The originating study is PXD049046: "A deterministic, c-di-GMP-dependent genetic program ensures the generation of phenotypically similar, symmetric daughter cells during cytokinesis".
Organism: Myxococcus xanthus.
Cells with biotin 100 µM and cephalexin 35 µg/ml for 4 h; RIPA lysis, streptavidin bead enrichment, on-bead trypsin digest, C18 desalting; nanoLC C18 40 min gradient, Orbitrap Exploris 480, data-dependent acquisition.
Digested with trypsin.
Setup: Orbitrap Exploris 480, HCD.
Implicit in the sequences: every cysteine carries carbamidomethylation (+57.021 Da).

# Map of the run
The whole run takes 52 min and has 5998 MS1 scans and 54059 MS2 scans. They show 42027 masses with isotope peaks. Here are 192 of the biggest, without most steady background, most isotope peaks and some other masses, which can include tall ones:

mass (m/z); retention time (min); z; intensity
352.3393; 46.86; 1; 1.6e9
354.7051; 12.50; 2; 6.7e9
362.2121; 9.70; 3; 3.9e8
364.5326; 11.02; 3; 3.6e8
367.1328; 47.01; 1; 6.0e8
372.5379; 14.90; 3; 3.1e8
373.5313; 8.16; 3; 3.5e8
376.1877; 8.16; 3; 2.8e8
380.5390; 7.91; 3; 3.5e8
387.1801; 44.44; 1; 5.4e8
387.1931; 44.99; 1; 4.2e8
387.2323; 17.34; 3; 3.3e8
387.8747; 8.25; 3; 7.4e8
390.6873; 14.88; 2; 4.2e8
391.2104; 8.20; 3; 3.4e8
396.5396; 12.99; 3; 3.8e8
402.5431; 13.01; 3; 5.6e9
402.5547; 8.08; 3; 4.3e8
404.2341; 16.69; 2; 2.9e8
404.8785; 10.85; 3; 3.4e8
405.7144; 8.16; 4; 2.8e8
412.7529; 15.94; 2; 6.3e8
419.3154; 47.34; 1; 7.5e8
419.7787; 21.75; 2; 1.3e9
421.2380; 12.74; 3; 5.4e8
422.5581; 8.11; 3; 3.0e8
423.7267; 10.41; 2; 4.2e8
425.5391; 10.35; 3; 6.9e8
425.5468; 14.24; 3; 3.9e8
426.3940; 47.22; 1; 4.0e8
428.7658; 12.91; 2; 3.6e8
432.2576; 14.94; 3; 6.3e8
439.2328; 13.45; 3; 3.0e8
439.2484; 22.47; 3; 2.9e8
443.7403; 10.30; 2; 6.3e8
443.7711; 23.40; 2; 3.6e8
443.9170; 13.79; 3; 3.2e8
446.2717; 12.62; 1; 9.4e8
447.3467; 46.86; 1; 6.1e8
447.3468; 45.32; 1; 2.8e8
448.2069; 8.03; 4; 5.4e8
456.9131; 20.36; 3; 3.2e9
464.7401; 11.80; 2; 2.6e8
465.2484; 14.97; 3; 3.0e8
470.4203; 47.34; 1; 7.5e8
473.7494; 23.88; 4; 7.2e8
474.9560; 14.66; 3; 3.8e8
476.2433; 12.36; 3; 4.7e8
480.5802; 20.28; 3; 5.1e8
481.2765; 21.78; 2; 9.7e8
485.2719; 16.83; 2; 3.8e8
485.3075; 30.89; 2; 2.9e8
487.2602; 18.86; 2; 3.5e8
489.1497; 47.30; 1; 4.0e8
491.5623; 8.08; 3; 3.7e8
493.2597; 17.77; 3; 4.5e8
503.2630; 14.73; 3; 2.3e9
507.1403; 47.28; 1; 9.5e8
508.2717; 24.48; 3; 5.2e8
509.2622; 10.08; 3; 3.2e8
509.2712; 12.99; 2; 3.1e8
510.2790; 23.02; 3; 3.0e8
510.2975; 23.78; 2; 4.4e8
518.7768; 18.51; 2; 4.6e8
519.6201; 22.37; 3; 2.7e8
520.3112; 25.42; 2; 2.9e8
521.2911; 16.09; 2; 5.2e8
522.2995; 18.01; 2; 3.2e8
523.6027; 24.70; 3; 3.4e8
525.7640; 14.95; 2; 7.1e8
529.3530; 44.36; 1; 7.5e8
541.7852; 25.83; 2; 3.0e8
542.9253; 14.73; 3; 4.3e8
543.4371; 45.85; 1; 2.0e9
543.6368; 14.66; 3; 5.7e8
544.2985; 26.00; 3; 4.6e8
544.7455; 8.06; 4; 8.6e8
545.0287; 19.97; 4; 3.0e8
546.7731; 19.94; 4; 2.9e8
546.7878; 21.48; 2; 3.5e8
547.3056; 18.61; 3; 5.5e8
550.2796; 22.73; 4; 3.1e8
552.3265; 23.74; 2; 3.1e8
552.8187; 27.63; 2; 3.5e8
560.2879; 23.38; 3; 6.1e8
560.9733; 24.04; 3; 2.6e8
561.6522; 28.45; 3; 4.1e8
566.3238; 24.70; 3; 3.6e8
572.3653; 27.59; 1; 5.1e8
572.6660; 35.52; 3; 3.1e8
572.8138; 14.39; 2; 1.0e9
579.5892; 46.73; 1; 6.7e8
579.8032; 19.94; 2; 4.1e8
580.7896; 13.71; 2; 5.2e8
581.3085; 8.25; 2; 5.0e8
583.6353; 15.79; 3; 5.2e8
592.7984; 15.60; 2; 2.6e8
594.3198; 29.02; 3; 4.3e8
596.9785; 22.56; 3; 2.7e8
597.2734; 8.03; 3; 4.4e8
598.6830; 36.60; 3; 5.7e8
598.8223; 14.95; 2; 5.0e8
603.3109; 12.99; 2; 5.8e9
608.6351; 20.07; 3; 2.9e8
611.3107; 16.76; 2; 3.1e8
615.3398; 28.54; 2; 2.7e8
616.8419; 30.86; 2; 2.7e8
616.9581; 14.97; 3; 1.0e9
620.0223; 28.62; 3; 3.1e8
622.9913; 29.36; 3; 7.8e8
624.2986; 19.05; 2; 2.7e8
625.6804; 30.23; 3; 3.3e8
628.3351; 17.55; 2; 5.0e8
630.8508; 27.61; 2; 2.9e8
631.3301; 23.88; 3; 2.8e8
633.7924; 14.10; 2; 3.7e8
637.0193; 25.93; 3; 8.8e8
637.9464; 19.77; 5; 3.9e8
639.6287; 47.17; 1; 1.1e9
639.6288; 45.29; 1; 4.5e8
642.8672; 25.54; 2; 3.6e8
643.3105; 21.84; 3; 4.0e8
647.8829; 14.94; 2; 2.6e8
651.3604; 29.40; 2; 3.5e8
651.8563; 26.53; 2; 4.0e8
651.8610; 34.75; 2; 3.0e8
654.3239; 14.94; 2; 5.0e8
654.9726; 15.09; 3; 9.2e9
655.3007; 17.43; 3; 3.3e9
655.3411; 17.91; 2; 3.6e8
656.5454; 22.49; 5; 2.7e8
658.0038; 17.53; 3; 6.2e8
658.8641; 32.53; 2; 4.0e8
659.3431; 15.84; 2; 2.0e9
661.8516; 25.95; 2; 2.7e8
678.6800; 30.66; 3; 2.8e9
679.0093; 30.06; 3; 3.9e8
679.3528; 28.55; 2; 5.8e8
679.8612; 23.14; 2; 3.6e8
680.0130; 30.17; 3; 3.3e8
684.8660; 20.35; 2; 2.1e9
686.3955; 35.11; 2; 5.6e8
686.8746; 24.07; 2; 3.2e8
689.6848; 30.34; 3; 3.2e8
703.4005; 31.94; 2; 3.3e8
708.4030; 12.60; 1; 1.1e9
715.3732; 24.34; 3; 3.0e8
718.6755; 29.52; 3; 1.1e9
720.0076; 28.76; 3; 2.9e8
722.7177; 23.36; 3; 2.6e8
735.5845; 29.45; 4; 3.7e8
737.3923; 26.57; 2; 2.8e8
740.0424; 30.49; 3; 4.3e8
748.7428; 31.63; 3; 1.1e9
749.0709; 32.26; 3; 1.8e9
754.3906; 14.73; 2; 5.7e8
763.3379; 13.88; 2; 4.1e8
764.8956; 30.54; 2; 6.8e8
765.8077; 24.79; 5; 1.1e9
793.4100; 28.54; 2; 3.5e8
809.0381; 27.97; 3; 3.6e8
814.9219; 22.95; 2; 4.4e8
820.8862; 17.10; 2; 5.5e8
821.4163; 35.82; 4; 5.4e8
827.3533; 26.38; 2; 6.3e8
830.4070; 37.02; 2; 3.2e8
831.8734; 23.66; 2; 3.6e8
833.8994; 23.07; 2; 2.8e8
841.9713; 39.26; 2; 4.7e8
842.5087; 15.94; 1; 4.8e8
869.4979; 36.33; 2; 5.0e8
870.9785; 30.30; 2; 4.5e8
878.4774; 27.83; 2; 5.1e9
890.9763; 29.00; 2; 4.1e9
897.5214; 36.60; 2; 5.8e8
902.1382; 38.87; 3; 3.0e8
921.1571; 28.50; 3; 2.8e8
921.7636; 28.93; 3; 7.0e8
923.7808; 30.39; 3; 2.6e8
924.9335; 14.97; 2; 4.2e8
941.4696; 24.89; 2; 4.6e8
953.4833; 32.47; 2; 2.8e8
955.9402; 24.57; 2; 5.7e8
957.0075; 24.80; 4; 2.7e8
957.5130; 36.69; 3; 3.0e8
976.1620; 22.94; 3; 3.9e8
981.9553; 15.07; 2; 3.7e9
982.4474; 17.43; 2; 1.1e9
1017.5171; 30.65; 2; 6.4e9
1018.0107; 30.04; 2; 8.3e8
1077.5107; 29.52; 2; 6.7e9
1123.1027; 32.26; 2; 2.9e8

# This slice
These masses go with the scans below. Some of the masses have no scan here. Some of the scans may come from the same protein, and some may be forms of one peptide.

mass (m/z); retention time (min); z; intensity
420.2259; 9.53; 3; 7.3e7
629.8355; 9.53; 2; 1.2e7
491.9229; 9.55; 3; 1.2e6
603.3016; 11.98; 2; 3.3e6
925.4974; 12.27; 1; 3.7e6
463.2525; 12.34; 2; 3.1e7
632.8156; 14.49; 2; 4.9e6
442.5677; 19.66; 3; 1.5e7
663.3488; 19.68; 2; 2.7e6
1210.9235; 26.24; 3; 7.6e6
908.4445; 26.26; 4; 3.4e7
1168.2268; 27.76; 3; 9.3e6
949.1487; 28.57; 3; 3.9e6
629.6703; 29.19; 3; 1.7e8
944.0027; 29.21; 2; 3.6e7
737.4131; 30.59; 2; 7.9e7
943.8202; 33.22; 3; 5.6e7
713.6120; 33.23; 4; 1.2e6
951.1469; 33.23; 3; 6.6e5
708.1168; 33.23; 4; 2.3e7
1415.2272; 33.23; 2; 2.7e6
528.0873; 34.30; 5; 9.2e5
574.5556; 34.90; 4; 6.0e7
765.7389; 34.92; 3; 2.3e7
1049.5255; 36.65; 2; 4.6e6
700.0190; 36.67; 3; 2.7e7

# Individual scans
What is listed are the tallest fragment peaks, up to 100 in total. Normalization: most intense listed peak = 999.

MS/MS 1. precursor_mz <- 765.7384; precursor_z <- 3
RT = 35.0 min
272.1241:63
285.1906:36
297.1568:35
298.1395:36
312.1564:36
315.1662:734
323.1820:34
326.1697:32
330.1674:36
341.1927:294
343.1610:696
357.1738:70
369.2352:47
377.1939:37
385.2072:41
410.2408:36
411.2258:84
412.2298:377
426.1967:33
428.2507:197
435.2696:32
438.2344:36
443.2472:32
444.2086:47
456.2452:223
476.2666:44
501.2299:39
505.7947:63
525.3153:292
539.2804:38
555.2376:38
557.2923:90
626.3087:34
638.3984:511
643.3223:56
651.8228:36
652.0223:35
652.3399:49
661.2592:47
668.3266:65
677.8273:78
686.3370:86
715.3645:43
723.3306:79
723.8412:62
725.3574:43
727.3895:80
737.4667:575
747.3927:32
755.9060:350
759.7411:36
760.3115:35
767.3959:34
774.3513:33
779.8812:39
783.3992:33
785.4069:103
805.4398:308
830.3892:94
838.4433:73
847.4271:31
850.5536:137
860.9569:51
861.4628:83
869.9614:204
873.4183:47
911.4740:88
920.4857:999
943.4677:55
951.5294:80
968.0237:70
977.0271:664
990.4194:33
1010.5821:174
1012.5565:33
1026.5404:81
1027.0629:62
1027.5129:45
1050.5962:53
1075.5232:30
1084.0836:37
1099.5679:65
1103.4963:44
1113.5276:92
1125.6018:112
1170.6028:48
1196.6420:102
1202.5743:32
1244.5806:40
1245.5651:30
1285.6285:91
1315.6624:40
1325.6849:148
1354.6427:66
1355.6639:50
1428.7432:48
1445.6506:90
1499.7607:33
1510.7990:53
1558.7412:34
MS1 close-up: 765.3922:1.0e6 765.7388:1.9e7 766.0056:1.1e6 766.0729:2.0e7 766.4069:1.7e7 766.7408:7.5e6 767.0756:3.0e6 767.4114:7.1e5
Call: AGDVITEVGKEADCIVLIAHGK
Conf.: high
Alternative assignments: none in contention
Fragment annotation: y17^2+ at 920.4857; a4 at 315.1662; b4 at 343.1610; y18^2+ at 977.0271; y7 at 737.4667; y6 at 638.3984; y4 at 412.2298; y14^2+ at 755.9060; y15^2+ at 805.4398; y3 at 341.1927; y5 at 525.3153; b5 at 456.2452; y16^2+ at 869.9614; a5 at 428.2507; y9 at 1010.5821; y12 at 1325.6849; y8 at 850.5536; y10 at 1125.6018; b8 at 785.4069; y11 at 1196.6420; b13 at 1285.6285; b14 at 1445.6506; b6 at 557.2923; y17-18^2+ at 911.4740; b7 at 686.3370; y16-18^2+ isotope at 861.4628; y13^2+ at 727.3895; b14^2+ at 723.3306; y18-18^2+ at 968.0237; b7-18 at 668.3266; b11 at 1099.5679; y9^2+ at 505.7947; internal GDV at 272.1241; b13^2+ at 643.3223; y14 at 1510.7990; y16-18^2+ at 860.9569; b12 at 1170.6028; y7^2+ at 369.2352; internal KEAD at 444.2086; internal GDVI at 385.2072; b15^2+ at 779.8812; b6-18 at 539.2804; y20^2+ at 1084.0836; internal TEV at 330.1674; b5-18 at 438.2344; precursor-18^3+ at 759.7411; internal TEV-18 at 312.1564; internal VGK at 285.1906; b15 at 1558.7412; y3-18 at 323.1820; b8-18 at 767.3959; y14-17^2+ at 747.3927; internal LIAH at 435.2696; internal VITE at 443.2472

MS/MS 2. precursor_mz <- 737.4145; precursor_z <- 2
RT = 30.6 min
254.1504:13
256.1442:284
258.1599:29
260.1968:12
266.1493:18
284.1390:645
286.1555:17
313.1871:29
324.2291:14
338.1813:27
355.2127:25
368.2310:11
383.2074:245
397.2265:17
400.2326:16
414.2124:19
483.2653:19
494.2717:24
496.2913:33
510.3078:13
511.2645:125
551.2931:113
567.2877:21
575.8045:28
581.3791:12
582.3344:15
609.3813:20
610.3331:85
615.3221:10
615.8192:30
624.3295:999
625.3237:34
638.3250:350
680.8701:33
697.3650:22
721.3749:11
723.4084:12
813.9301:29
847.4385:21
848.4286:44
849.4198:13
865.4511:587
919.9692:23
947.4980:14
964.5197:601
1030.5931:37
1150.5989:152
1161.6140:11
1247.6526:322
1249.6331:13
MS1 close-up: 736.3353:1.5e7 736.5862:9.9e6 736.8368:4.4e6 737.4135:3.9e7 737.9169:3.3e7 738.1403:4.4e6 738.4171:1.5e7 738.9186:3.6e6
Call: LLPWVQVSGGVYR
Conf.: high
Alternative assignments: none in contention
Fragment annotation: y11^2+ at 624.3295; internal PW at 284.1390; y9 at 964.5197; y8 at 865.4511; y6 at 638.3250; y11 at 1247.6526; internal PW-28 at 256.1442; internal PWV at 383.2074; y10 at 1150.5989; internal PWVQ at 511.2645; y5 at 551.2931; internal PWVQV at 610.3331; y8-17 at 848.4286; y12^2+ at 680.8701; internal LPWV at 496.2913; y11-17^2+ at 615.8192; internal WV-28 at 258.1599; y10^2+ at 575.8045; y2 at 338.1813; y4 at 494.2717; internal PWVQVS at 697.3650; y8-18 at 847.4385; y10-17^2+ at 567.2877; b5 at 609.3813; internal WVQ at 414.2124; internal WV at 286.1555; y9-17 at 947.4980; b3 at 324.2291; b4 at 510.3078; a5 at 581.3791; y11-18^2+ at 615.3221

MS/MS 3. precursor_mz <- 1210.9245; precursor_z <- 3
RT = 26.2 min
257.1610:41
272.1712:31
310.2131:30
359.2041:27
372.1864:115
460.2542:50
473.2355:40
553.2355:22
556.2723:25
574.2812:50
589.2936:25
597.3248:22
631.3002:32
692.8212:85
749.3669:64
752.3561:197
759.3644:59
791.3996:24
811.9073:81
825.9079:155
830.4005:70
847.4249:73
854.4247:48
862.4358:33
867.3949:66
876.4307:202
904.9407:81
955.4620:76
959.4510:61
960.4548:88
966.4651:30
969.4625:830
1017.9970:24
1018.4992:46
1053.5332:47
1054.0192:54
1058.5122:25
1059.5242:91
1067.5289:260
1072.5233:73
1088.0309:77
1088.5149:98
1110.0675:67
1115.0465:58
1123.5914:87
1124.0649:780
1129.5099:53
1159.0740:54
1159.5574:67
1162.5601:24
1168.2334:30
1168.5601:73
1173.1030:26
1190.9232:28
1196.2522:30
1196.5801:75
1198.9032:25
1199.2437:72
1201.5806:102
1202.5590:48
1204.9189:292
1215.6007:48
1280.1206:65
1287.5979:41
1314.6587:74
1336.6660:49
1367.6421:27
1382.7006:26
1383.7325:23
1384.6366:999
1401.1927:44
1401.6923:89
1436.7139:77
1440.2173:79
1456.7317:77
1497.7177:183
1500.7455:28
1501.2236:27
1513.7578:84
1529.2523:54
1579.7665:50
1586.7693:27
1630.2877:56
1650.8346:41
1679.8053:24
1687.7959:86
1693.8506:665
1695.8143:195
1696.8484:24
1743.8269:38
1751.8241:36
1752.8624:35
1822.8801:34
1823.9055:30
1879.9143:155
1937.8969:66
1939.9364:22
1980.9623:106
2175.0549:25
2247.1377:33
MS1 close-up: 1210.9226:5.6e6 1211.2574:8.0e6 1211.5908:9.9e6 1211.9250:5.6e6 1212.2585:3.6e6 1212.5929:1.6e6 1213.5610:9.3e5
Call: KQDTTGQAEIELAAGHTGEPVLPGTYVDYETSPR
Conf.: high
Alternative assignments: none in contention
Fragment annotation: y12 at 1384.6366; b19^2+ at 969.4625; b22^2+ at 1124.0649; y15 at 1693.8506; precursor-18^3+ at 1204.9189; b21^2+ at 1067.5289; b17^2+ at 876.4307; y6 at 752.3561; y13 at 1497.7177; y17 at 1879.9143; b16^2+ at 825.9079; b3 at 372.1864; y18 at 1980.9623; b11 at 1201.5806; y19^2+ at 1059.5242; y26^2+ isotope at 1401.6923; b19-18^2+ at 960.4548; y32^2+ at 1687.7959; y12^2+ at 692.8212; b15 at 1513.7578; b18^2+ at 904.9407; b28^2+ at 1440.2173; b14 at 1456.7317; y27^2+ at 1436.7139; y20^2+ at 1088.0309; b12 at 1314.6587; y33^3+ isotope at 1168.5601; b10 at 1072.5233; y15^2+ at 847.4249; b8 at 830.4005; b19 at 1937.8969; y7 at 867.3949; y24^2+ at 1280.1206; y13^2+ at 749.3669; b9 at 959.4510; b7 at 759.3644; b22-18^2+ at 1115.0465; y31^2+ at 1630.2877; y22^2+ at 1159.0740; y29^2+ at 1529.2523; y9 at 1129.5099; y30^2+ at 1579.7665; b5 at 574.2812; y4 at 460.2542; y25^2+ at 1336.6660; y23^2+ at 1215.6007; b20^2+ isotope at 1018.4992; y26^2+ at 1401.1927; b2 at 257.1610; b16 at 1650.8346; y11 at 1287.5979; b4 at 473.2355; b17 at 1751.8241; y16 at 1822.8801; b22 at 2247.1377; b6 at 631.3002; y2 at 272.1712; y8 at 966.4651; y33^3+ at 1168.2334; internal PVL at 310.2131; y28^2+ at 1500.7455; y3 at 359.2041; b27^2+ at 1382.7006; b21-18^2+ at 1058.5122; b5-18 at 556.2723; y20 at 2175.0549; y5 at 589.2936; b20^2+ at 1017.9970

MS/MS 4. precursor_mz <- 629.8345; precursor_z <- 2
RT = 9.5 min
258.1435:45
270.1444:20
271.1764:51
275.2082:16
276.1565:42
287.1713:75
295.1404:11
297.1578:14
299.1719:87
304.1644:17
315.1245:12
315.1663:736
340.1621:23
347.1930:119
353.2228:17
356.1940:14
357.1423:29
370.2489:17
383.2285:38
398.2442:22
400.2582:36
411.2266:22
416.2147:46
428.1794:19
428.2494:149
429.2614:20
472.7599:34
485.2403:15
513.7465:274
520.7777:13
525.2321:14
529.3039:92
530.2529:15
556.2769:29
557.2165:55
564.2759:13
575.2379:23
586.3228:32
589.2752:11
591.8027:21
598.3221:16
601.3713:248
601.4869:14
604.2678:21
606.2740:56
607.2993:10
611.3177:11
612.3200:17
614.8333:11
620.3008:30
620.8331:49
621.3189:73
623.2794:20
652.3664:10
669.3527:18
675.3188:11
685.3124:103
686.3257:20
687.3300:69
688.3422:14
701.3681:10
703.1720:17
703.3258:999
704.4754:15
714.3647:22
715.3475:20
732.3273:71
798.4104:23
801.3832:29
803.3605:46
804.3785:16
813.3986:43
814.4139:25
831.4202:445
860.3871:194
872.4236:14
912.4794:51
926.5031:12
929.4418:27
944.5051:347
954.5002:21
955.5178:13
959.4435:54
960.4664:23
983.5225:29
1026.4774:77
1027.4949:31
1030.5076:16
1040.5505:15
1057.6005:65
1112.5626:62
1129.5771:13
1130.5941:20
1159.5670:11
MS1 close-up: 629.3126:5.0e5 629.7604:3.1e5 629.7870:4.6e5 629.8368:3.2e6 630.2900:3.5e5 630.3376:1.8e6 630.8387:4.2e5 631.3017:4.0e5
Call: SNIIKPGSDAEK
Conf.: high
Alternative assignments: none in contention
Fragment annotation: y7 at 703.3258; b3 at 315.1663; y8 at 831.4202; y9 at 944.5051; b4 at 428.2494; y3 at 347.1930; y7-18 at 685.3124; y10^2+ at 529.3039; a3 at 287.1713; precursor-17^2+ at 621.3189; y10 at 1057.6005; b11 at 1112.5626; y6 at 606.2740; b9 at 912.4794; precursor-18^2+ at 620.8331; y8^2+ at 416.2147; y2-18 at 258.1435; y2 at 276.1565; a4 at 400.2582; y9^2+ at 472.7599; y11^2+ at 586.3228; internal PGSD at 357.1423; b10 at 983.5225; b4-17 at 411.2266; internal PGSDA at 428.1794; y10-17 at 1040.5505; b3-18 at 297.1578; y10-17^2+ at 520.7777; a10 at 955.5178; y9-18 at 926.5031
Probably mixed in: VGAAVGAGAGNEER/2 at m/z 629.31, with b4 at 299.1719; y2 at 304.1644; y5 at 604.2678; y7 at 732.3273; y8 at 803.3605; y9 at 860.3871

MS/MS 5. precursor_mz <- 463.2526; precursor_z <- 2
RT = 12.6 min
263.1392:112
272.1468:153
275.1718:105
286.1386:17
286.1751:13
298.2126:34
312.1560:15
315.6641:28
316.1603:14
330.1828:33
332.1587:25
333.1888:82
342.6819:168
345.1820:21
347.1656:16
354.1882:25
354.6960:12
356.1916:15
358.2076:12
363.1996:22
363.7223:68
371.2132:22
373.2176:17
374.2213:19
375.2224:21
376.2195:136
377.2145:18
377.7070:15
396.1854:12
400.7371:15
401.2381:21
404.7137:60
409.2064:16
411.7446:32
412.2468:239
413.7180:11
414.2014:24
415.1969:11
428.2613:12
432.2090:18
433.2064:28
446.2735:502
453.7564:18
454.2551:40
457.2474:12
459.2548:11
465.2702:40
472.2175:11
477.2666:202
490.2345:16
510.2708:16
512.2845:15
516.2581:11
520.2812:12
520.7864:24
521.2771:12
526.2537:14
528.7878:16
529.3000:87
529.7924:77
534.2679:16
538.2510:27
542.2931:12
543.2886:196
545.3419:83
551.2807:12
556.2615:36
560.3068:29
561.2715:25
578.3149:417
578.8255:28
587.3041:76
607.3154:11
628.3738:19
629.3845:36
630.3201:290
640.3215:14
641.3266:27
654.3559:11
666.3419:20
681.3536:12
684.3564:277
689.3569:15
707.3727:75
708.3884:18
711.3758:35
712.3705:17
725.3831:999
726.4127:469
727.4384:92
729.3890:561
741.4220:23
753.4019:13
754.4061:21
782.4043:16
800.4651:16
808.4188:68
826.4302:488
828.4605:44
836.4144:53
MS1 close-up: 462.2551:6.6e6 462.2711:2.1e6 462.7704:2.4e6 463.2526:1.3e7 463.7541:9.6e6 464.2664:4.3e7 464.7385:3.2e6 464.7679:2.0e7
Call: VTFTTTGAK
Conf.: high
Alternative assignments: none in contention
Fragment annotation: y7 at 725.3831; y8 at 826.4302; y6 at 578.3149; y5 at 477.2666; y4 at 376.2195; y3 at 275.1718; y7-18 at 707.3727; y8-18 at 808.4188; y8-18^2+ at 404.7137; b3-18 at 330.1828; y6-18 at 560.3068; y7-18^2+ at 354.1882; y7^2+ at 363.1996; y4-18 at 358.2076; y8^2+ at 413.7180; y5-18 at 459.2548

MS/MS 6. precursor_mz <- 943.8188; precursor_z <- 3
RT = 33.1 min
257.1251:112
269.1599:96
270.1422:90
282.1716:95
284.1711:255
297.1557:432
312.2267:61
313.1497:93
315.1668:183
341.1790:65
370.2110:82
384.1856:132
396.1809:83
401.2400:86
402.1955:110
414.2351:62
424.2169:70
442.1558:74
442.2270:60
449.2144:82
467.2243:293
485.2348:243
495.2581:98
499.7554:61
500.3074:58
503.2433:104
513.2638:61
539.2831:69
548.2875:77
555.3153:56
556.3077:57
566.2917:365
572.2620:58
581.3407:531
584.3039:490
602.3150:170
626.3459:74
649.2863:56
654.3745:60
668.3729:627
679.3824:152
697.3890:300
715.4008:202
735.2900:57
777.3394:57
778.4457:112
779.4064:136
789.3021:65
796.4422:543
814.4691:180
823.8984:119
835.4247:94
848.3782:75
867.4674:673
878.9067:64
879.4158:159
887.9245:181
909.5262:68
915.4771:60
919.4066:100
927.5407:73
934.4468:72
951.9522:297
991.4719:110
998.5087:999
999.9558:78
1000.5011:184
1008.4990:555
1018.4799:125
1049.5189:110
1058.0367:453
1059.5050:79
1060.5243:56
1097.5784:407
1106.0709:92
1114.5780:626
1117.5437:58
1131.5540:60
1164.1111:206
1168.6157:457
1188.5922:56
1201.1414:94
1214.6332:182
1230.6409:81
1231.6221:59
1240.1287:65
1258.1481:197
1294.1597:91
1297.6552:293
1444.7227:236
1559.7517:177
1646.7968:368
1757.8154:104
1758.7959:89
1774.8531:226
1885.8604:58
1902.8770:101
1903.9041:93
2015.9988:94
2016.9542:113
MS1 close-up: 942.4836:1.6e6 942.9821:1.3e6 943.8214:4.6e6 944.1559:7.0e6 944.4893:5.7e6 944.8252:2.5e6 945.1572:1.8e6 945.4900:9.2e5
Call: AATASTVLVLQQSDFEAVMAQSPSLHK
Conf.: high
Alternative assignments: none in contention
Fragment annotation: y9 at 998.5087; y8 at 867.4674; y6 at 668.3729; y20^2+ at 1114.5780; y18^2+ at 1008.4990; y7 at 796.4422; y5 at 581.3407; b7-18 at 584.3039; y11 at 1168.6157; y19^2+ at 1058.0367; b4-18 at 297.1557; y10 at 1097.5784; y15 at 1646.7968; b8-18 at 697.3890; y17^2+ at 951.9522; y12 at 1297.6552; y2 at 284.1711; b6-18 at 485.2348; y13 at 1444.7227; y16 at 1774.8531; y21^2+ at 1164.1111; b8 at 715.4008; y23^2+ at 1258.1481; b4 at 315.1668; y22^2+ at 1214.6332; y16^2+ at 887.9245; b9 at 814.4691; y14 at 1559.7517; b7 at 602.3150; y16-17^2+ at 879.4158; y7-17 at 779.4064; b5-18 at 384.1856; y15^2+ at 823.8984; internal QQ at 257.1251; b5 at 402.1955; y19-17^2+ at 1049.5189; y16-17 at 1757.8154; b6 at 503.2433; y17 at 1902.8770; y5-18^2+ at 282.1716; y18 at 2015.9988; internal QSP at 313.1497; y20-17^2+ at 1106.0709; internal STVL at 401.2400; internal LQQ at 370.2110; b10 at 927.5407; y9^2+ at 499.7554; internal VLV at 312.2267; y17-17 at 1885.8604

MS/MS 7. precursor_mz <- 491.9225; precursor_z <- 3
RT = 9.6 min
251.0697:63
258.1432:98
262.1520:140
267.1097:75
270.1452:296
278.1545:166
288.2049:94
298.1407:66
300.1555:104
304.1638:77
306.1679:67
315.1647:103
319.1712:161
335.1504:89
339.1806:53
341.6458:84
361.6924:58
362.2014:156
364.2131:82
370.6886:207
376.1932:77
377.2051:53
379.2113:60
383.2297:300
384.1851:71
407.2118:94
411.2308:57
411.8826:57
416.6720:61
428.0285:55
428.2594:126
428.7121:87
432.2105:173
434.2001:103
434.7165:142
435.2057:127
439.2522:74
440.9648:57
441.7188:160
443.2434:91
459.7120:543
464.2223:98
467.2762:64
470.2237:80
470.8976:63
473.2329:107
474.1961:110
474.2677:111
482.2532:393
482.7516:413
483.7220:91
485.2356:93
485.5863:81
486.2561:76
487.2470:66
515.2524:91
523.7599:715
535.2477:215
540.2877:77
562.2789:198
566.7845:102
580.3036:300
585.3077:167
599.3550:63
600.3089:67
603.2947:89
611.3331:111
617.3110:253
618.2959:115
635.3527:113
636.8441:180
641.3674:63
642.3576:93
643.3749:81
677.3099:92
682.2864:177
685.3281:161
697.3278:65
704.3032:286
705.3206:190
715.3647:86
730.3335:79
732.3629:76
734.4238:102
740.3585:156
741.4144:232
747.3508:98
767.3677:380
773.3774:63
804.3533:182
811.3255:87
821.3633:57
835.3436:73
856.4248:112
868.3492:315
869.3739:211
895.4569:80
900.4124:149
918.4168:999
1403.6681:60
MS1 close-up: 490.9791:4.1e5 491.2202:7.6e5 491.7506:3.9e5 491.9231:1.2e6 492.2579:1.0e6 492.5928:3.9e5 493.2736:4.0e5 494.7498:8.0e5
Relative to scan 4, this peptide measures about 215.09 Da heavier. Recurring here: scan 4's b3. Moved by the same mass, divided by the ion's charge: scan 4's y3 to 562.2789 (y5 here), y6 to 821.3633 (y8 here), y7 to 918.4168 (y9 here), y8^2+ to 523.7599 (y10^2+ here), y9^2+ to 580.3036 (y11^2+ here).
Call: SNIIKPGSDAEKSQ
Conf.: high
Alternative assignments: none in contention
Fragment annotation: y9 at 918.4168; y10^2+ at 523.7599; y9^2+ at 459.7120; y11^2+ at 580.3036; y5 at 562.2789; y12^2+ at 636.8441; y3 at 362.2014; y9-18 at 900.4124; y4-18 at 473.2329; b3 at 315.1647; y6 at 677.3099; b9-17 at 895.4569; b3-17 at 298.1407; y8 at 821.3633

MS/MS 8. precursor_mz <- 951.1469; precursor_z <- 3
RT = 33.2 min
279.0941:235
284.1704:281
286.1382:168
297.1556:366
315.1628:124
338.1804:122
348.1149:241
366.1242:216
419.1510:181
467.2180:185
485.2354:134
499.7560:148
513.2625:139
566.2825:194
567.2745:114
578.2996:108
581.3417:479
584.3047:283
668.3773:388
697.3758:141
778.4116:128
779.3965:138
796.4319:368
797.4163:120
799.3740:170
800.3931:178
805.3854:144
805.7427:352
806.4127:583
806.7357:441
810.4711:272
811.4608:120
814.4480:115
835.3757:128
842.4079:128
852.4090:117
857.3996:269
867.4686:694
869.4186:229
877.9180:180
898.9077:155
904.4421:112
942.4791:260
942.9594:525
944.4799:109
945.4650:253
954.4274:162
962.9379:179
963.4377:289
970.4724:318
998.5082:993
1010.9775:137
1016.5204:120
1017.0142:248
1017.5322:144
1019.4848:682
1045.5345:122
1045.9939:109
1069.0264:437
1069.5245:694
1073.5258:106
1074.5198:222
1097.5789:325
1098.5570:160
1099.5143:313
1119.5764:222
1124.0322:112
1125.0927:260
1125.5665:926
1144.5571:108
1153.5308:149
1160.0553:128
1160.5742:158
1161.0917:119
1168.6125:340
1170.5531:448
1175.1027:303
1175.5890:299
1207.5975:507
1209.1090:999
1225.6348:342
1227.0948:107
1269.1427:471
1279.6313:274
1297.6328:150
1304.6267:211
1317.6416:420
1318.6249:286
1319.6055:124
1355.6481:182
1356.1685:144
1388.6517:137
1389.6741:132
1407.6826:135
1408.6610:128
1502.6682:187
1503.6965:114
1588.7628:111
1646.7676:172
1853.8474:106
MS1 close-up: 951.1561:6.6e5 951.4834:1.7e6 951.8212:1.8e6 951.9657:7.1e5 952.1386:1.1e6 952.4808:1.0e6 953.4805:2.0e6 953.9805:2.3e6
Against scan 6, the neutral mass is about 21.98 Da heavier. The peaks in common include scan 6's y6, y7, y8, y9, y9^2+, y10, y11 and y12. Shifted by that mass, divided by the ion's charge: scan 6's y16^2+ to 898.9077, y17^2+ to 962.9379, y18^2+ to 1019.4848, y19^2+ to 1069.0264, y20^2+ to 1125.5665.
Call: AATASTVLVLQQSDFEAVMAQSPSLHK with a sodium ion in place of a proton (+21.982 Da) (unlocalised)
Conf.: fairly high
Alternative assignments: none in contention
Fragment annotation: y9 at 998.5082; y20^2+ at 1125.5665; y8 at 867.4686; y19^2+ isotope at 1069.5245; y18^2+ at 1019.4848; y5 at 581.3417; y23^2+ at 1269.1427; y19^2+ at 1069.0264; y6 at 668.3773; y7 at 796.4319; b4-18 at 297.1556; y22^2+ at 1225.6348; y11 at 1168.6125; y10 at 1097.5789; y21^2+ at 1175.1027; y17^2+ isotope at 963.4377; b7-18 at 584.3047; y2 at 284.1704; y12-18 at 1279.6313; precursor-17^3+ at 945.4650; y17^2+ at 962.9379; y17-17^2+ at 954.4274; y16^2+ at 898.9077; y12 at 1297.6328; y9^2+ at 499.7560; b8-18 at 697.3758; y7-17 at 779.3965; y18-17^2+ at 1010.9775; b14 at 1407.6826; b6-18 at 485.2354; b14-18 at 1389.6741; y7-18 at 778.4116; b4 at 315.1628; internal SLH at 338.1804

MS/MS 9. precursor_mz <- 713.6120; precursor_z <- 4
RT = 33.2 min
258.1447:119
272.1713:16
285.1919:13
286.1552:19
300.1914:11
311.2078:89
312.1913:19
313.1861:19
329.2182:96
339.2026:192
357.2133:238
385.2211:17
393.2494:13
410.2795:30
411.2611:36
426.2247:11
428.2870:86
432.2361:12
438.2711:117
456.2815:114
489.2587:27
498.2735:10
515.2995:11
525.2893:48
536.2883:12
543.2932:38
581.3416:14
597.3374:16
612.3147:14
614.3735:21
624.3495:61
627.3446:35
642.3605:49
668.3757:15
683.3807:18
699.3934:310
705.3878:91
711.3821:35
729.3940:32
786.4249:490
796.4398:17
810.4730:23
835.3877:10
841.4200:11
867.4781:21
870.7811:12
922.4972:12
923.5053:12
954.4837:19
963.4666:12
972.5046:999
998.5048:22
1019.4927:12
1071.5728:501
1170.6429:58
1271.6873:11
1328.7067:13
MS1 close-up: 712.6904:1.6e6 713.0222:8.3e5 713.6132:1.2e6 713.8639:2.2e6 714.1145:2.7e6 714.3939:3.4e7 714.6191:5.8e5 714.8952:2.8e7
Call: AATASTVLVLQQSDFEAVMAQSPSLHK, carrying a sodium ion in place of a proton (+21.982 Da) at an undetermined site
Conf.: low
Alternative assignments: none in contention
Fragment annotation: y9 at 998.5048; y8 at 867.4781; y7 at 796.4398; y6 at 668.3757; y5 at 581.3416; y18^2+ at 1019.4927

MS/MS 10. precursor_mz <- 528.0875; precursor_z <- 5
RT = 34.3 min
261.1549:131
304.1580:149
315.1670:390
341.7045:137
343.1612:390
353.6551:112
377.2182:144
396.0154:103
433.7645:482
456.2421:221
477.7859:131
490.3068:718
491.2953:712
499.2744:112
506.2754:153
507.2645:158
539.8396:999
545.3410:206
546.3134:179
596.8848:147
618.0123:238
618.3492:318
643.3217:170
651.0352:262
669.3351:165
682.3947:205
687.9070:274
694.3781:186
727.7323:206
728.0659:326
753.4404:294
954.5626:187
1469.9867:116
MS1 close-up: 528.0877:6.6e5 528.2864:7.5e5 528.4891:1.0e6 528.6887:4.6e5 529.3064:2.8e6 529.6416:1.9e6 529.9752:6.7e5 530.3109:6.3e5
Relative to scan 1, the neutral mass is about 341.21 Da heavier. Recurring here: scan 1's b4, b5 and b13^2+. Shifted by that mass, divided by the ion's charge: that scan's y3 to 682.3947 (y6 here), y4 to 753.4404 (y7 here), y7^2+ to 539.8396 (y10^2+ here).
Call: AGDVITEVGKEADCIVLIAHGKVNK
Conf.: high
Alternative assignments: none in contention
Fragment annotation: y10^2+ at 539.8396; y9^2+ at 490.3068; y8^2+ at 433.7645; b4 at 343.1612; a4 at 315.1670; y20^3+ isotope at 728.0659; y17^3+ isotope at 618.3492; y7 at 753.4404; y18^3+ at 651.0352; y17^3+ at 618.0123; b5 at 456.2421; y5 at 545.3410; y20^3+ at 727.7323; y6 at 682.3947; b13^2+ at 643.3217; y7^2+ at 377.2182; y6^2+ at 341.7045; y2 at 261.1549

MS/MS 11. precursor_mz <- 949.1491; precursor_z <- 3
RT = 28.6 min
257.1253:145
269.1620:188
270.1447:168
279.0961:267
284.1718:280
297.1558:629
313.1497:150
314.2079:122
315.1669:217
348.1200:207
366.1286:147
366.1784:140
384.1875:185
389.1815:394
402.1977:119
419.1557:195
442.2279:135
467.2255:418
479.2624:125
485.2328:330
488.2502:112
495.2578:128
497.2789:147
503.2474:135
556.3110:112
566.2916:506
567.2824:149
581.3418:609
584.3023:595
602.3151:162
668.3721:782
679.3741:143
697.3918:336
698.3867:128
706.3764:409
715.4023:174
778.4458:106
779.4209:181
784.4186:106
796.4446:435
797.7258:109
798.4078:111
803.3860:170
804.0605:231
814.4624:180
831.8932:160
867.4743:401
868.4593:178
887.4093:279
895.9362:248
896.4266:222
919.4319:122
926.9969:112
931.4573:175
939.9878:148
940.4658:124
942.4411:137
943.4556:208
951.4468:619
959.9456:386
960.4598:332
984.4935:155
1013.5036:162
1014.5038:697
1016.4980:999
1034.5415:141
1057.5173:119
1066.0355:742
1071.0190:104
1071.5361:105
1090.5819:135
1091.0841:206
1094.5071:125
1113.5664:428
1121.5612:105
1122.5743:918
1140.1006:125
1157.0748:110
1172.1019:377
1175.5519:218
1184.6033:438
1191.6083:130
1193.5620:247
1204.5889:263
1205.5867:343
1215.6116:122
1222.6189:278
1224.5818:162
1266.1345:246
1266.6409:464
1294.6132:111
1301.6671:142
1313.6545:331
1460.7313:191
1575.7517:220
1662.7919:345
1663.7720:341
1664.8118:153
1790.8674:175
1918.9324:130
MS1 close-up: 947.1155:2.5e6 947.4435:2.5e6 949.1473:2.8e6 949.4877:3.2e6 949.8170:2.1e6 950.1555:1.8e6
Relative to scan 6, the neutral mass is about 15.99 Da heavier. The peaks in common include that scan's b7, b8, b9, y2, y5, y6, y7 and y8. Shifted by that mass: scan 6's y9 to 1014.5038, y10 to 1113.5664, y11 to 1184.6033, y12 to 1313.6545, y13 to 1460.7313.
Call: AATASTVLVLQQSDFEAVM[Oxidation]AQSPSLHK
Conf.: high
Alternative assignments: none in contention
Fragment annotation: y18^2+ at 1016.4980; y20^2+ at 1122.5743; y6 at 668.3721; y19^2+ at 1066.0355; y9 at 1014.5038; b4-18 at 297.1558; y17-17^2+ at 951.4468; y5 at 581.3418; b7-18 at 584.3023; y23^2+ isotope at 1266.6409; y11 at 1184.6033; y7 at 796.4446; y10 at 1113.5664; y8 at 867.4743; y17^2+ at 959.9456; y21^2+ at 1172.1019; y15 at 1662.7919; b8-18 at 697.3918; y12 at 1313.6545; b6-18 at 485.2328; y2 at 284.1718; y16-17^2+ at 887.4093; y22^2+ at 1222.6189; y16^2+ at 895.9362; y23^2+ at 1266.1345; y14 at 1575.7517; b4 at 315.1669; y13 at 1460.7313; b5-18 at 384.1875; b9 at 814.4624; y16 at 1790.8674; b8 at 715.4023; b7 at 602.3151; y15^2+ at 831.8932; y18-64^2+ at 984.4935; internal QSP at 313.1497; internal QQ at 257.1253; y24^2+ at 1301.6671; b6 at 503.2474; y17 at 1918.9324; y21-64^2+ at 1140.1006; internal TVL at 314.2079; y19-17^2+ at 1057.5173; b5 at 402.1977

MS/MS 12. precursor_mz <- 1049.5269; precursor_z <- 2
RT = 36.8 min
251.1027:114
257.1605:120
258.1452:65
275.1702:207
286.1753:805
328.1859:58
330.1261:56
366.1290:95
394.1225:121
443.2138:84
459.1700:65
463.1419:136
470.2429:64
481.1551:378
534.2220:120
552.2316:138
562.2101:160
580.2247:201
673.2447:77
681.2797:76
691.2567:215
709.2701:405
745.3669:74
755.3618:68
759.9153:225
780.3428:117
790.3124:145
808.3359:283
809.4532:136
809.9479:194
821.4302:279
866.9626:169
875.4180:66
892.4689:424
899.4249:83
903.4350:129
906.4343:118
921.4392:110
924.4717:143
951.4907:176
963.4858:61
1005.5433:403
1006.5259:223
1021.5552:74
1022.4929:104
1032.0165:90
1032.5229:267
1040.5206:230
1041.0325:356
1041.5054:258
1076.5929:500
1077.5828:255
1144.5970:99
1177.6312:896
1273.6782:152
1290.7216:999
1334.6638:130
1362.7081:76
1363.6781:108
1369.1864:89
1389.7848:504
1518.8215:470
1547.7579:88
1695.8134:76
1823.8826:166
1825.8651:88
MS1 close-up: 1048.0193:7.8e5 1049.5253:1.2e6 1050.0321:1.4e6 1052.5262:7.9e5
Call: SYDDVEVLTALANRFEQK
Conf.: high
Alternative assignments: none in contention
Fragment annotation: y11 at 1290.7216; y10 at 1177.6312; internal LTA at 286.1753; y12 at 1389.7848; y9 at 1076.5929; y13 at 1518.8215; y7 at 892.4689; b6 at 709.2701; y8 at 1005.5433; b4 at 481.1551; b7 at 808.3359; y6 at 821.4302; precursor-18^2+ at 1040.5206; y13^2+ at 759.9153; b6-18 at 691.2567; y2 at 275.1702; b5 at 580.2247; y14^2+ isotope at 809.9479; y15^2+ at 866.9626; b16 at 1823.8826; b5-18 at 562.2101; y11-17 at 1273.6782; b7-18 at 790.3124; y16^2+ at 924.4717; a5 at 552.2316; b4-18 at 463.1419; y14^2+ at 809.4532; b16-18^2+ at 903.4350; internal YDD at 394.1225; y2-18 at 257.1605; a7 at 780.3428; b2 at 251.1027; b3 at 366.1290; b14 at 1547.7579; internal DVEV at 443.2138; y2-17 at 258.1452; internal DDVE at 459.1700; internal VEV at 328.1859

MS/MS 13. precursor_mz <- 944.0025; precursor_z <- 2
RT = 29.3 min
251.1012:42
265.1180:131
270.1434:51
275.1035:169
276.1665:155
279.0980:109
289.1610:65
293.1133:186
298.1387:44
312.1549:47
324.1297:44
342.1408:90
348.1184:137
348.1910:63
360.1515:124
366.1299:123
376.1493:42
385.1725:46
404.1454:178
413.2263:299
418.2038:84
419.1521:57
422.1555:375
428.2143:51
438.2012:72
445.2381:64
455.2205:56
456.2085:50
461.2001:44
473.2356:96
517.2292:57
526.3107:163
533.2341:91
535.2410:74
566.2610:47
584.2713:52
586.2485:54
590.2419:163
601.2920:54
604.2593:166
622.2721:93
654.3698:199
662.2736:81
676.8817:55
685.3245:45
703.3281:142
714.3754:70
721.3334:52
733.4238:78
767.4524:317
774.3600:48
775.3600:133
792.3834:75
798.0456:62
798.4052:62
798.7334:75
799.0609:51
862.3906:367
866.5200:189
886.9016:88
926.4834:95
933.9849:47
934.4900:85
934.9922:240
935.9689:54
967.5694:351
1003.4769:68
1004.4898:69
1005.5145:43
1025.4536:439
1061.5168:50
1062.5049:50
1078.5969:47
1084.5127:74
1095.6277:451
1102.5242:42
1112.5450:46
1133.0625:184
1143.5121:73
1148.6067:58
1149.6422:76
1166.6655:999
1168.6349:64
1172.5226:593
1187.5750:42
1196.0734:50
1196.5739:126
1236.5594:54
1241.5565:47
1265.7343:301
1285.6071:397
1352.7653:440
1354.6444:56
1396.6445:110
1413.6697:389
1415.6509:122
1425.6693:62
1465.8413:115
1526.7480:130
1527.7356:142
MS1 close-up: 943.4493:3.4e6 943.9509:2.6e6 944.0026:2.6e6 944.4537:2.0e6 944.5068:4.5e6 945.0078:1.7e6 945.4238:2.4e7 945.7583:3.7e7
Call: EYELSVAQTVLQIHTR
Conf.: high
Alternative assignments: none in contention
Fragment annotation: y10 at 1166.6655; y9 at 1095.6277; y12 at 1352.7653; b3 at 422.1555; y8 at 967.5694; y6 at 767.4524; y11 at 1265.7343; y3 at 413.2263; precursor-18^2+ at 934.9922; y5 at 654.3698; y7 at 866.5200; b2 at 293.1133; b3-18 at 404.1454; b2-18 at 275.1035; b5-18 at 604.2593; y4 at 526.3107; y2 at 276.1665; b6-18 at 703.3281; a2 at 265.1180; y13 at 1465.8413; b5 at 622.2721; y13^2+ at 733.4238; y10-17 at 1149.6422; b7 at 792.3834; b4 at 535.2410; b9-18 at 1003.4769; b4-18 at 517.2292; y12^2+ at 676.8817; b7-18 at 774.3600; y9-17 at 1078.5969
Probably mixed in: GSSQIQLFYSLEDENR/2 at m/z 943.44, with y2 at 289.1610; b4 at 360.1515; y3 at 418.2038; b5 at 473.2356; y4 at 533.2341; b6 at 601.2920; y5 at 662.2736; b7 at 714.3754; y6 at 775.3600; y7 at 862.3906; y8 at 1025.4536; y9 at 1172.5226; y10 at 1285.6071; y11 at 1413.6697; y12 at 1526.7480

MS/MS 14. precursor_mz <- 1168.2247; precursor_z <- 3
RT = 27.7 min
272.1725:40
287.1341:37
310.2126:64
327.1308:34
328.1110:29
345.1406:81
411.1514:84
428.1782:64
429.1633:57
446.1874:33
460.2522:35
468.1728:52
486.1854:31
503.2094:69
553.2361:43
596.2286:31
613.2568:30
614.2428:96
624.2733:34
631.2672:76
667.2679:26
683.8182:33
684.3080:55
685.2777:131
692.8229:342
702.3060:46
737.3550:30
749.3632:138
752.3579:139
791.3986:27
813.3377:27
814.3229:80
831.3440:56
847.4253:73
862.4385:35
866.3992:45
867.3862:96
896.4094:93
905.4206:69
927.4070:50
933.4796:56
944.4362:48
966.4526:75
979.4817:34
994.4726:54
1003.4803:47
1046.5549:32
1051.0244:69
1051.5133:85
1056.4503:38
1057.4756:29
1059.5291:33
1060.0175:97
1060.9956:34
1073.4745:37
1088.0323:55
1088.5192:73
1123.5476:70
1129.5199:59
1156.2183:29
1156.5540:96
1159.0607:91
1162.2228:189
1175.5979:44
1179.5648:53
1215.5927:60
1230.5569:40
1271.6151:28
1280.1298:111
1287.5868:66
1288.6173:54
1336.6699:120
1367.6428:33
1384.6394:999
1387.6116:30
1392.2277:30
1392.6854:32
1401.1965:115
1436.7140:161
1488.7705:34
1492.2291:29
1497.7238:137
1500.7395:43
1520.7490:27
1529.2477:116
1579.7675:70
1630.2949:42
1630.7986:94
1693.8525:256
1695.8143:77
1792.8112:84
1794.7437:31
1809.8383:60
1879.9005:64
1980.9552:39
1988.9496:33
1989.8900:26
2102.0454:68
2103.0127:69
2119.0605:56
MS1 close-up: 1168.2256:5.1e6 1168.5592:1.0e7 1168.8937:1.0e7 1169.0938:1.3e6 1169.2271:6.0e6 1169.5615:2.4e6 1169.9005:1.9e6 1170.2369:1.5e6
Compared with scan 3, the neutral mass is about 128.10 Da lighter. Shared peaks include that scan's y24^2+, y25^2+, y26^2+, y27^2+, y28^2+, y29^2+, y30^2+ and y31^2+. Shifted by that mass: scan 3's b4 to 345.1406 (b3 here), b5 to 446.1874 (b4 here), b6 to 503.2094 (b5 here), b7 to 631.2672 (b6 here), b8 to 702.3060 (b7 here).
Call: QDTTGQAEIELAAGHTGEPVLPGTYVDYETSPR
Conf.: high
Alternative assignments: none in contention
Fragment annotation: y12 at 1384.6394; y12^2+ at 692.8229; y15 at 1693.8525; precursor-18^3+ at 1162.2228; y27^2+ at 1436.7140; y6 at 752.3579; y13^2+ at 749.3632; y13 at 1497.7238; b7-17 at 685.2777; y25^2+ at 1336.6699; y29^2+ at 1529.2477; y26^2+ at 1401.1965; y24^2+ at 1280.1298; b21^2+ at 1060.0175; b6-17 at 614.2428; y7 at 867.3862; y31^2+ isotope at 1630.7986; b18-18^2+ at 896.4094; y22^2+ at 1159.0607; b21-17^2+ at 1051.5133; b18-17 at 1792.8112; b3 at 345.1406; b8-17 at 814.3229; b6 at 631.2672; y8 at 966.4526; y15^2+ at 847.4253; y30^2+ at 1579.7675; y21^2+ at 1123.5476; b21-18^2+ at 1051.0244; b5 at 503.2094; b18^2+ at 905.4206; y11 at 1287.5868; y17 at 1879.9005; internal PVL at 310.2126; b4-18 at 428.1782; b18 at 1809.8383; y23^2+ at 1215.5927; y9 at 1129.5199; b4-17 at 429.1633; b21 at 2119.0605; b8 at 831.3440; y20^2+ at 1088.0323; b20-18^2+ at 994.4726; b9-17 at 927.4070; b9 at 944.4362; b20^2+ at 1003.4803; b7 at 702.3060; y28^2+ at 1500.7395; y31^2+ at 1630.2949; y2 at 272.1725; y10 at 1230.5569; y18 at 1980.9552; b10-17 at 1056.4503; internal TGQ at 287.1341; b10 at 1073.4745; y4 at 460.2522; b3-18 at 327.1308; y12-18^2+ at 683.8182; b14-18 at 1367.6428; b20-17 at 1988.9496; b4 at 446.1874; y26-17^2+ at 1392.6854; b5-17 at 486.1854; b6-18 at 613.2568; b3-17 at 328.1110; y28-17^2+ at 1492.2291; y24-17^2+ at 1271.6151; b8-18 at 813.3377; y29-17^2+ at 1520.7490

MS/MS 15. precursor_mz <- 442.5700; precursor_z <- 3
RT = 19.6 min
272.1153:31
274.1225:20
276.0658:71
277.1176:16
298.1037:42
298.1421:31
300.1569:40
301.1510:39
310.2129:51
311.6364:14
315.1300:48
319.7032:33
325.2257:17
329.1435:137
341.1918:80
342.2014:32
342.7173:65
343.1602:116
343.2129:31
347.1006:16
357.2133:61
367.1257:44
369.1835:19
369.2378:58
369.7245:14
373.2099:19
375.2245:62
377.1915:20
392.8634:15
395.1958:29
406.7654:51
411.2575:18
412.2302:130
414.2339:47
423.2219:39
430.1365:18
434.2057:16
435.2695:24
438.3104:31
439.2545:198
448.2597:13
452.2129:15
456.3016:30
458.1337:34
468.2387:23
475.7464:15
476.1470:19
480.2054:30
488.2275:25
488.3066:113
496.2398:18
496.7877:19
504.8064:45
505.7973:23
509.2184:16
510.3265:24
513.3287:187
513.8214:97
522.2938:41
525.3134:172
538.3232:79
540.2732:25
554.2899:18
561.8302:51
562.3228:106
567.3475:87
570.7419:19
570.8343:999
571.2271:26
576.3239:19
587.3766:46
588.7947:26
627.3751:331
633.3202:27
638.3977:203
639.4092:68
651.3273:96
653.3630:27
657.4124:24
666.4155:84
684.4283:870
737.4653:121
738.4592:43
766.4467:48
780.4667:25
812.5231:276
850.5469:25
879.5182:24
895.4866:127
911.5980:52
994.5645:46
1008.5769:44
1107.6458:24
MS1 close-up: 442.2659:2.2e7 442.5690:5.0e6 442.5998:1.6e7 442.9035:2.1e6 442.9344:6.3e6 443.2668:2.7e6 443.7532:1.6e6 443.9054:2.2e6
Relative to scan 1, the neutral mass is about 969.51 Da lighter. Shared peaks include scan 1's y3, y4, y5, y6, y7, y7^2+, y8 and y9^2+. Shifted by that mass: scan 1's b14 to 476.1470 (b4 here).
Call: EADCIVLIAHGK
Conf.: fairly high
Alternative assignments: none in contention
Fragment annotation: y6 at 638.3977; y5 at 525.3134; y4 at 412.2302; y7 at 737.4653; y3 at 341.1918; y7^2+ at 369.2378; b3-18 at 298.1037; b4-18 at 458.1337; y6^2+ at 319.7032; y8 at 850.5469; y9^2+ at 505.7973; b4 at 476.1470
Probably mixed in: ALDNVKPVLEVK/3 at m/z 442.27, with b3 at 300.1569; y3 at 375.2245; y4 at 488.3066; y5 at 587.3766; y6 at 684.4283; y7 at 812.5231; y8 at 911.5980

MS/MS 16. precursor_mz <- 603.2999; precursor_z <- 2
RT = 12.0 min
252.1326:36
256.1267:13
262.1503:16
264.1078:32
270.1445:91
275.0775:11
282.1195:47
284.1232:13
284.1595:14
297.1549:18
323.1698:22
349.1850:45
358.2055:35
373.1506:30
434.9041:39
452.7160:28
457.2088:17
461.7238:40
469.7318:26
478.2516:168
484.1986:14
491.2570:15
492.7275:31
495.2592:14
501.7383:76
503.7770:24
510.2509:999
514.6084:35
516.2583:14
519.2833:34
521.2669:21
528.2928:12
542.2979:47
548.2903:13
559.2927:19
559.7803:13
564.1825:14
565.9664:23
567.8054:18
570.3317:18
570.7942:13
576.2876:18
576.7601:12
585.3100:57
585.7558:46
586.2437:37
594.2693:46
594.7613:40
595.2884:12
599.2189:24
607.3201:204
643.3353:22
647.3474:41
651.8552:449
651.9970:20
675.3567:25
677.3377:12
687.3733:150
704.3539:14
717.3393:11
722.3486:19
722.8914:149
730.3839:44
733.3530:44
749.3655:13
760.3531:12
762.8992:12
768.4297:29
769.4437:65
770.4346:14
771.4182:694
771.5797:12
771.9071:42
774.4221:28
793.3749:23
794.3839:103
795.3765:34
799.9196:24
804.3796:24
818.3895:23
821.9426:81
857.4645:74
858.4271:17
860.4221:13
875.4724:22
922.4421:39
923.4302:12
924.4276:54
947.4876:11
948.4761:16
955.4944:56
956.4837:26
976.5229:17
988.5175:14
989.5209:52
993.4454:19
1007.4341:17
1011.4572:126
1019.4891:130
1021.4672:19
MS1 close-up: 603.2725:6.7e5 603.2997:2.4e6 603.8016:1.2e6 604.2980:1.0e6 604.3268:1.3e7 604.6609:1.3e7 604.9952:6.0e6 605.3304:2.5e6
Call: SVPQM[Oxidation]QGISSR
Conf.: high
Alternative assignments: none in contention
Fragment annotation: y9^2+ at 510.2509; y9-64^2+ at 478.2516; y9 at 1019.4891; y7 at 794.3839; y9-17^2+ at 501.7383; y9-64 at 955.4944; y3 at 349.1850; y7-64 at 730.3839; y6 at 647.3474; y8^2+ at 461.7238; y8 at 922.4421; y5 at 519.2833; internal PQM[Oxidation] at 373.1506; y8-18^2+ at 452.7160; y2 at 262.1503; b3 at 284.1595; b5-64 at 495.2592; y10^2+ at 559.7803
Probably mixed in: GHSMADPATYR/2 at m/z 603.27, with b3 at 282.1195; b5 at 484.1986; y5 at 607.3201; y6 at 722.3486; y8 at 924.4276; y9 at 1011.4572

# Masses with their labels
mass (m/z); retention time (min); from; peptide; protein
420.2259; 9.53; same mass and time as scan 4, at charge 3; SNIIKPGSDAEK; Cyclic nucleotide-binding domain protein (Q1CYZ6)
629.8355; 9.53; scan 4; SNIIKPGSDAEK; Cyclic nucleotide-binding domain protein (Q1CYZ6)
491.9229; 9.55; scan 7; SNIIKPGSDAEKSQ; Cyclic nucleotide-binding domain protein (Q1CYZ6)
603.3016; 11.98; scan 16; SVPQM[Oxidation]QGISSR; Cyclic nucleotide-binding domain protein (Q1CYZ6)
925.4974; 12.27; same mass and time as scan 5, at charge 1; VTFTTTGAK; Cyclic nucleotide-binding domain protein (Q1CYZ6)
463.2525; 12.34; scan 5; VTFTTTGAK; Cyclic nucleotide-binding domain protein (Q1CYZ6)
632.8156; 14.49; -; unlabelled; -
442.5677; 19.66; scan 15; EADCIVLIAHGK; Cyclic nucleotide-binding domain protein (Q1CYZ6)
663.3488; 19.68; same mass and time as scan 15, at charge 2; EADCIVLIAHGK; Cyclic nucleotide-binding domain protein (Q1CYZ6)
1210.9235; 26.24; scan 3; KQDTTGQAEIELAAGHTGEPVLPGTYVDYETSPR; Cyclic nucleotide-binding domain protein (Q1CYZ6)
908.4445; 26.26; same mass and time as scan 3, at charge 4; KQDTTGQAEIELAAGHTGEPVLPGTYVDYETSPR; Cyclic nucleotide-binding domain protein (Q1CYZ6)
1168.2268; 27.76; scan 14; QDTTGQAEIELAAGHTGEPVLPGTYVDYETSPR; Cyclic nucleotide-binding domain protein (Q1CYZ6)
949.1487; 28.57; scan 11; AATASTVLVLQQSDFEAVM[Oxidation]AQSPSLHK; Cyclic nucleotide-binding domain protein (Q1CYZ6)
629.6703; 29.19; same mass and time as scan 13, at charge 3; EYELSVAQTVLQIHTR; Cyclic nucleotide-binding domain protein (Q1CYZ6)
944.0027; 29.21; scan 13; EYELSVAQTVLQIHTR; Cyclic nucleotide-binding domain protein (Q1CYZ6)
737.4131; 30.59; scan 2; LLPWVQVSGGVYR; Cyclic nucleotide-binding domain protein (Q1CYZ6)
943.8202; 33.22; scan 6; AATASTVLVLQQSDFEAVMAQSPSLHK; Cyclic nucleotide-binding domain protein (Q1CYZ6)
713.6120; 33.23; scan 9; AATASTVLVLQQSDFEAVMAQSPSLHK and a sodium ion in place of a proton (+21.982 Da), position not fixed by the fragments (only a guess); Cyclic nucleotide-binding domain protein (Q1CYZ6), if the peptide is right
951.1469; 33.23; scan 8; AATASTVLVLQQSDFEAVMAQSPSLHK + a sodium ion in place of a proton (+21.982 Da) (site open); Cyclic nucleotide-binding domain protein (Q1CYZ6)
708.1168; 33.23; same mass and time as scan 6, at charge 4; AATASTVLVLQQSDFEAVMAQSPSLHK; Cyclic nucleotide-binding domain protein (Q1CYZ6)
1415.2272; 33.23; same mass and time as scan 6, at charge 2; AATASTVLVLQQSDFEAVMAQSPSLHK; Cyclic nucleotide-binding domain protein (Q1CYZ6)
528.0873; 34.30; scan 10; AGDVITEVGKEADCIVLIAHGKVNK; Cyclic nucleotide-binding domain protein (Q1CYZ6)
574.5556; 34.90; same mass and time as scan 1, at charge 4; AGDVITEVGKEADCIVLIAHGK; Cyclic nucleotide-binding domain protein (Q1CYZ6)
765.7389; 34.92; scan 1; AGDVITEVGKEADCIVLIAHGK; Cyclic nucleotide-binding domain protein (Q1CYZ6)
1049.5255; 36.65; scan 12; SYDDVEVLTALANRFEQK; Cyclic nucleotide-binding domain protein (Q1CYZ6)
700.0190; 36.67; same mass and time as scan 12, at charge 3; SYDDVEVLTALANRFEQK; Cyclic nucleotide-binding domain protein (Q1CYZ6)

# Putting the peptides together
- Scans 1, 2, 3, 4, 5, 6, 7, 8, 10, 11, 12, 13, 14, 15 and 16: 13 peptides of Cyclic nucleotide-binding domain protein (MXAN_6248, Q1CYZ6). These scans cover residues 2-15, 32-42, 47-59, 73-81, 97-114, 118-142, 181-207 and 219-268 of its 469 residues. Scan 9 may belong here too.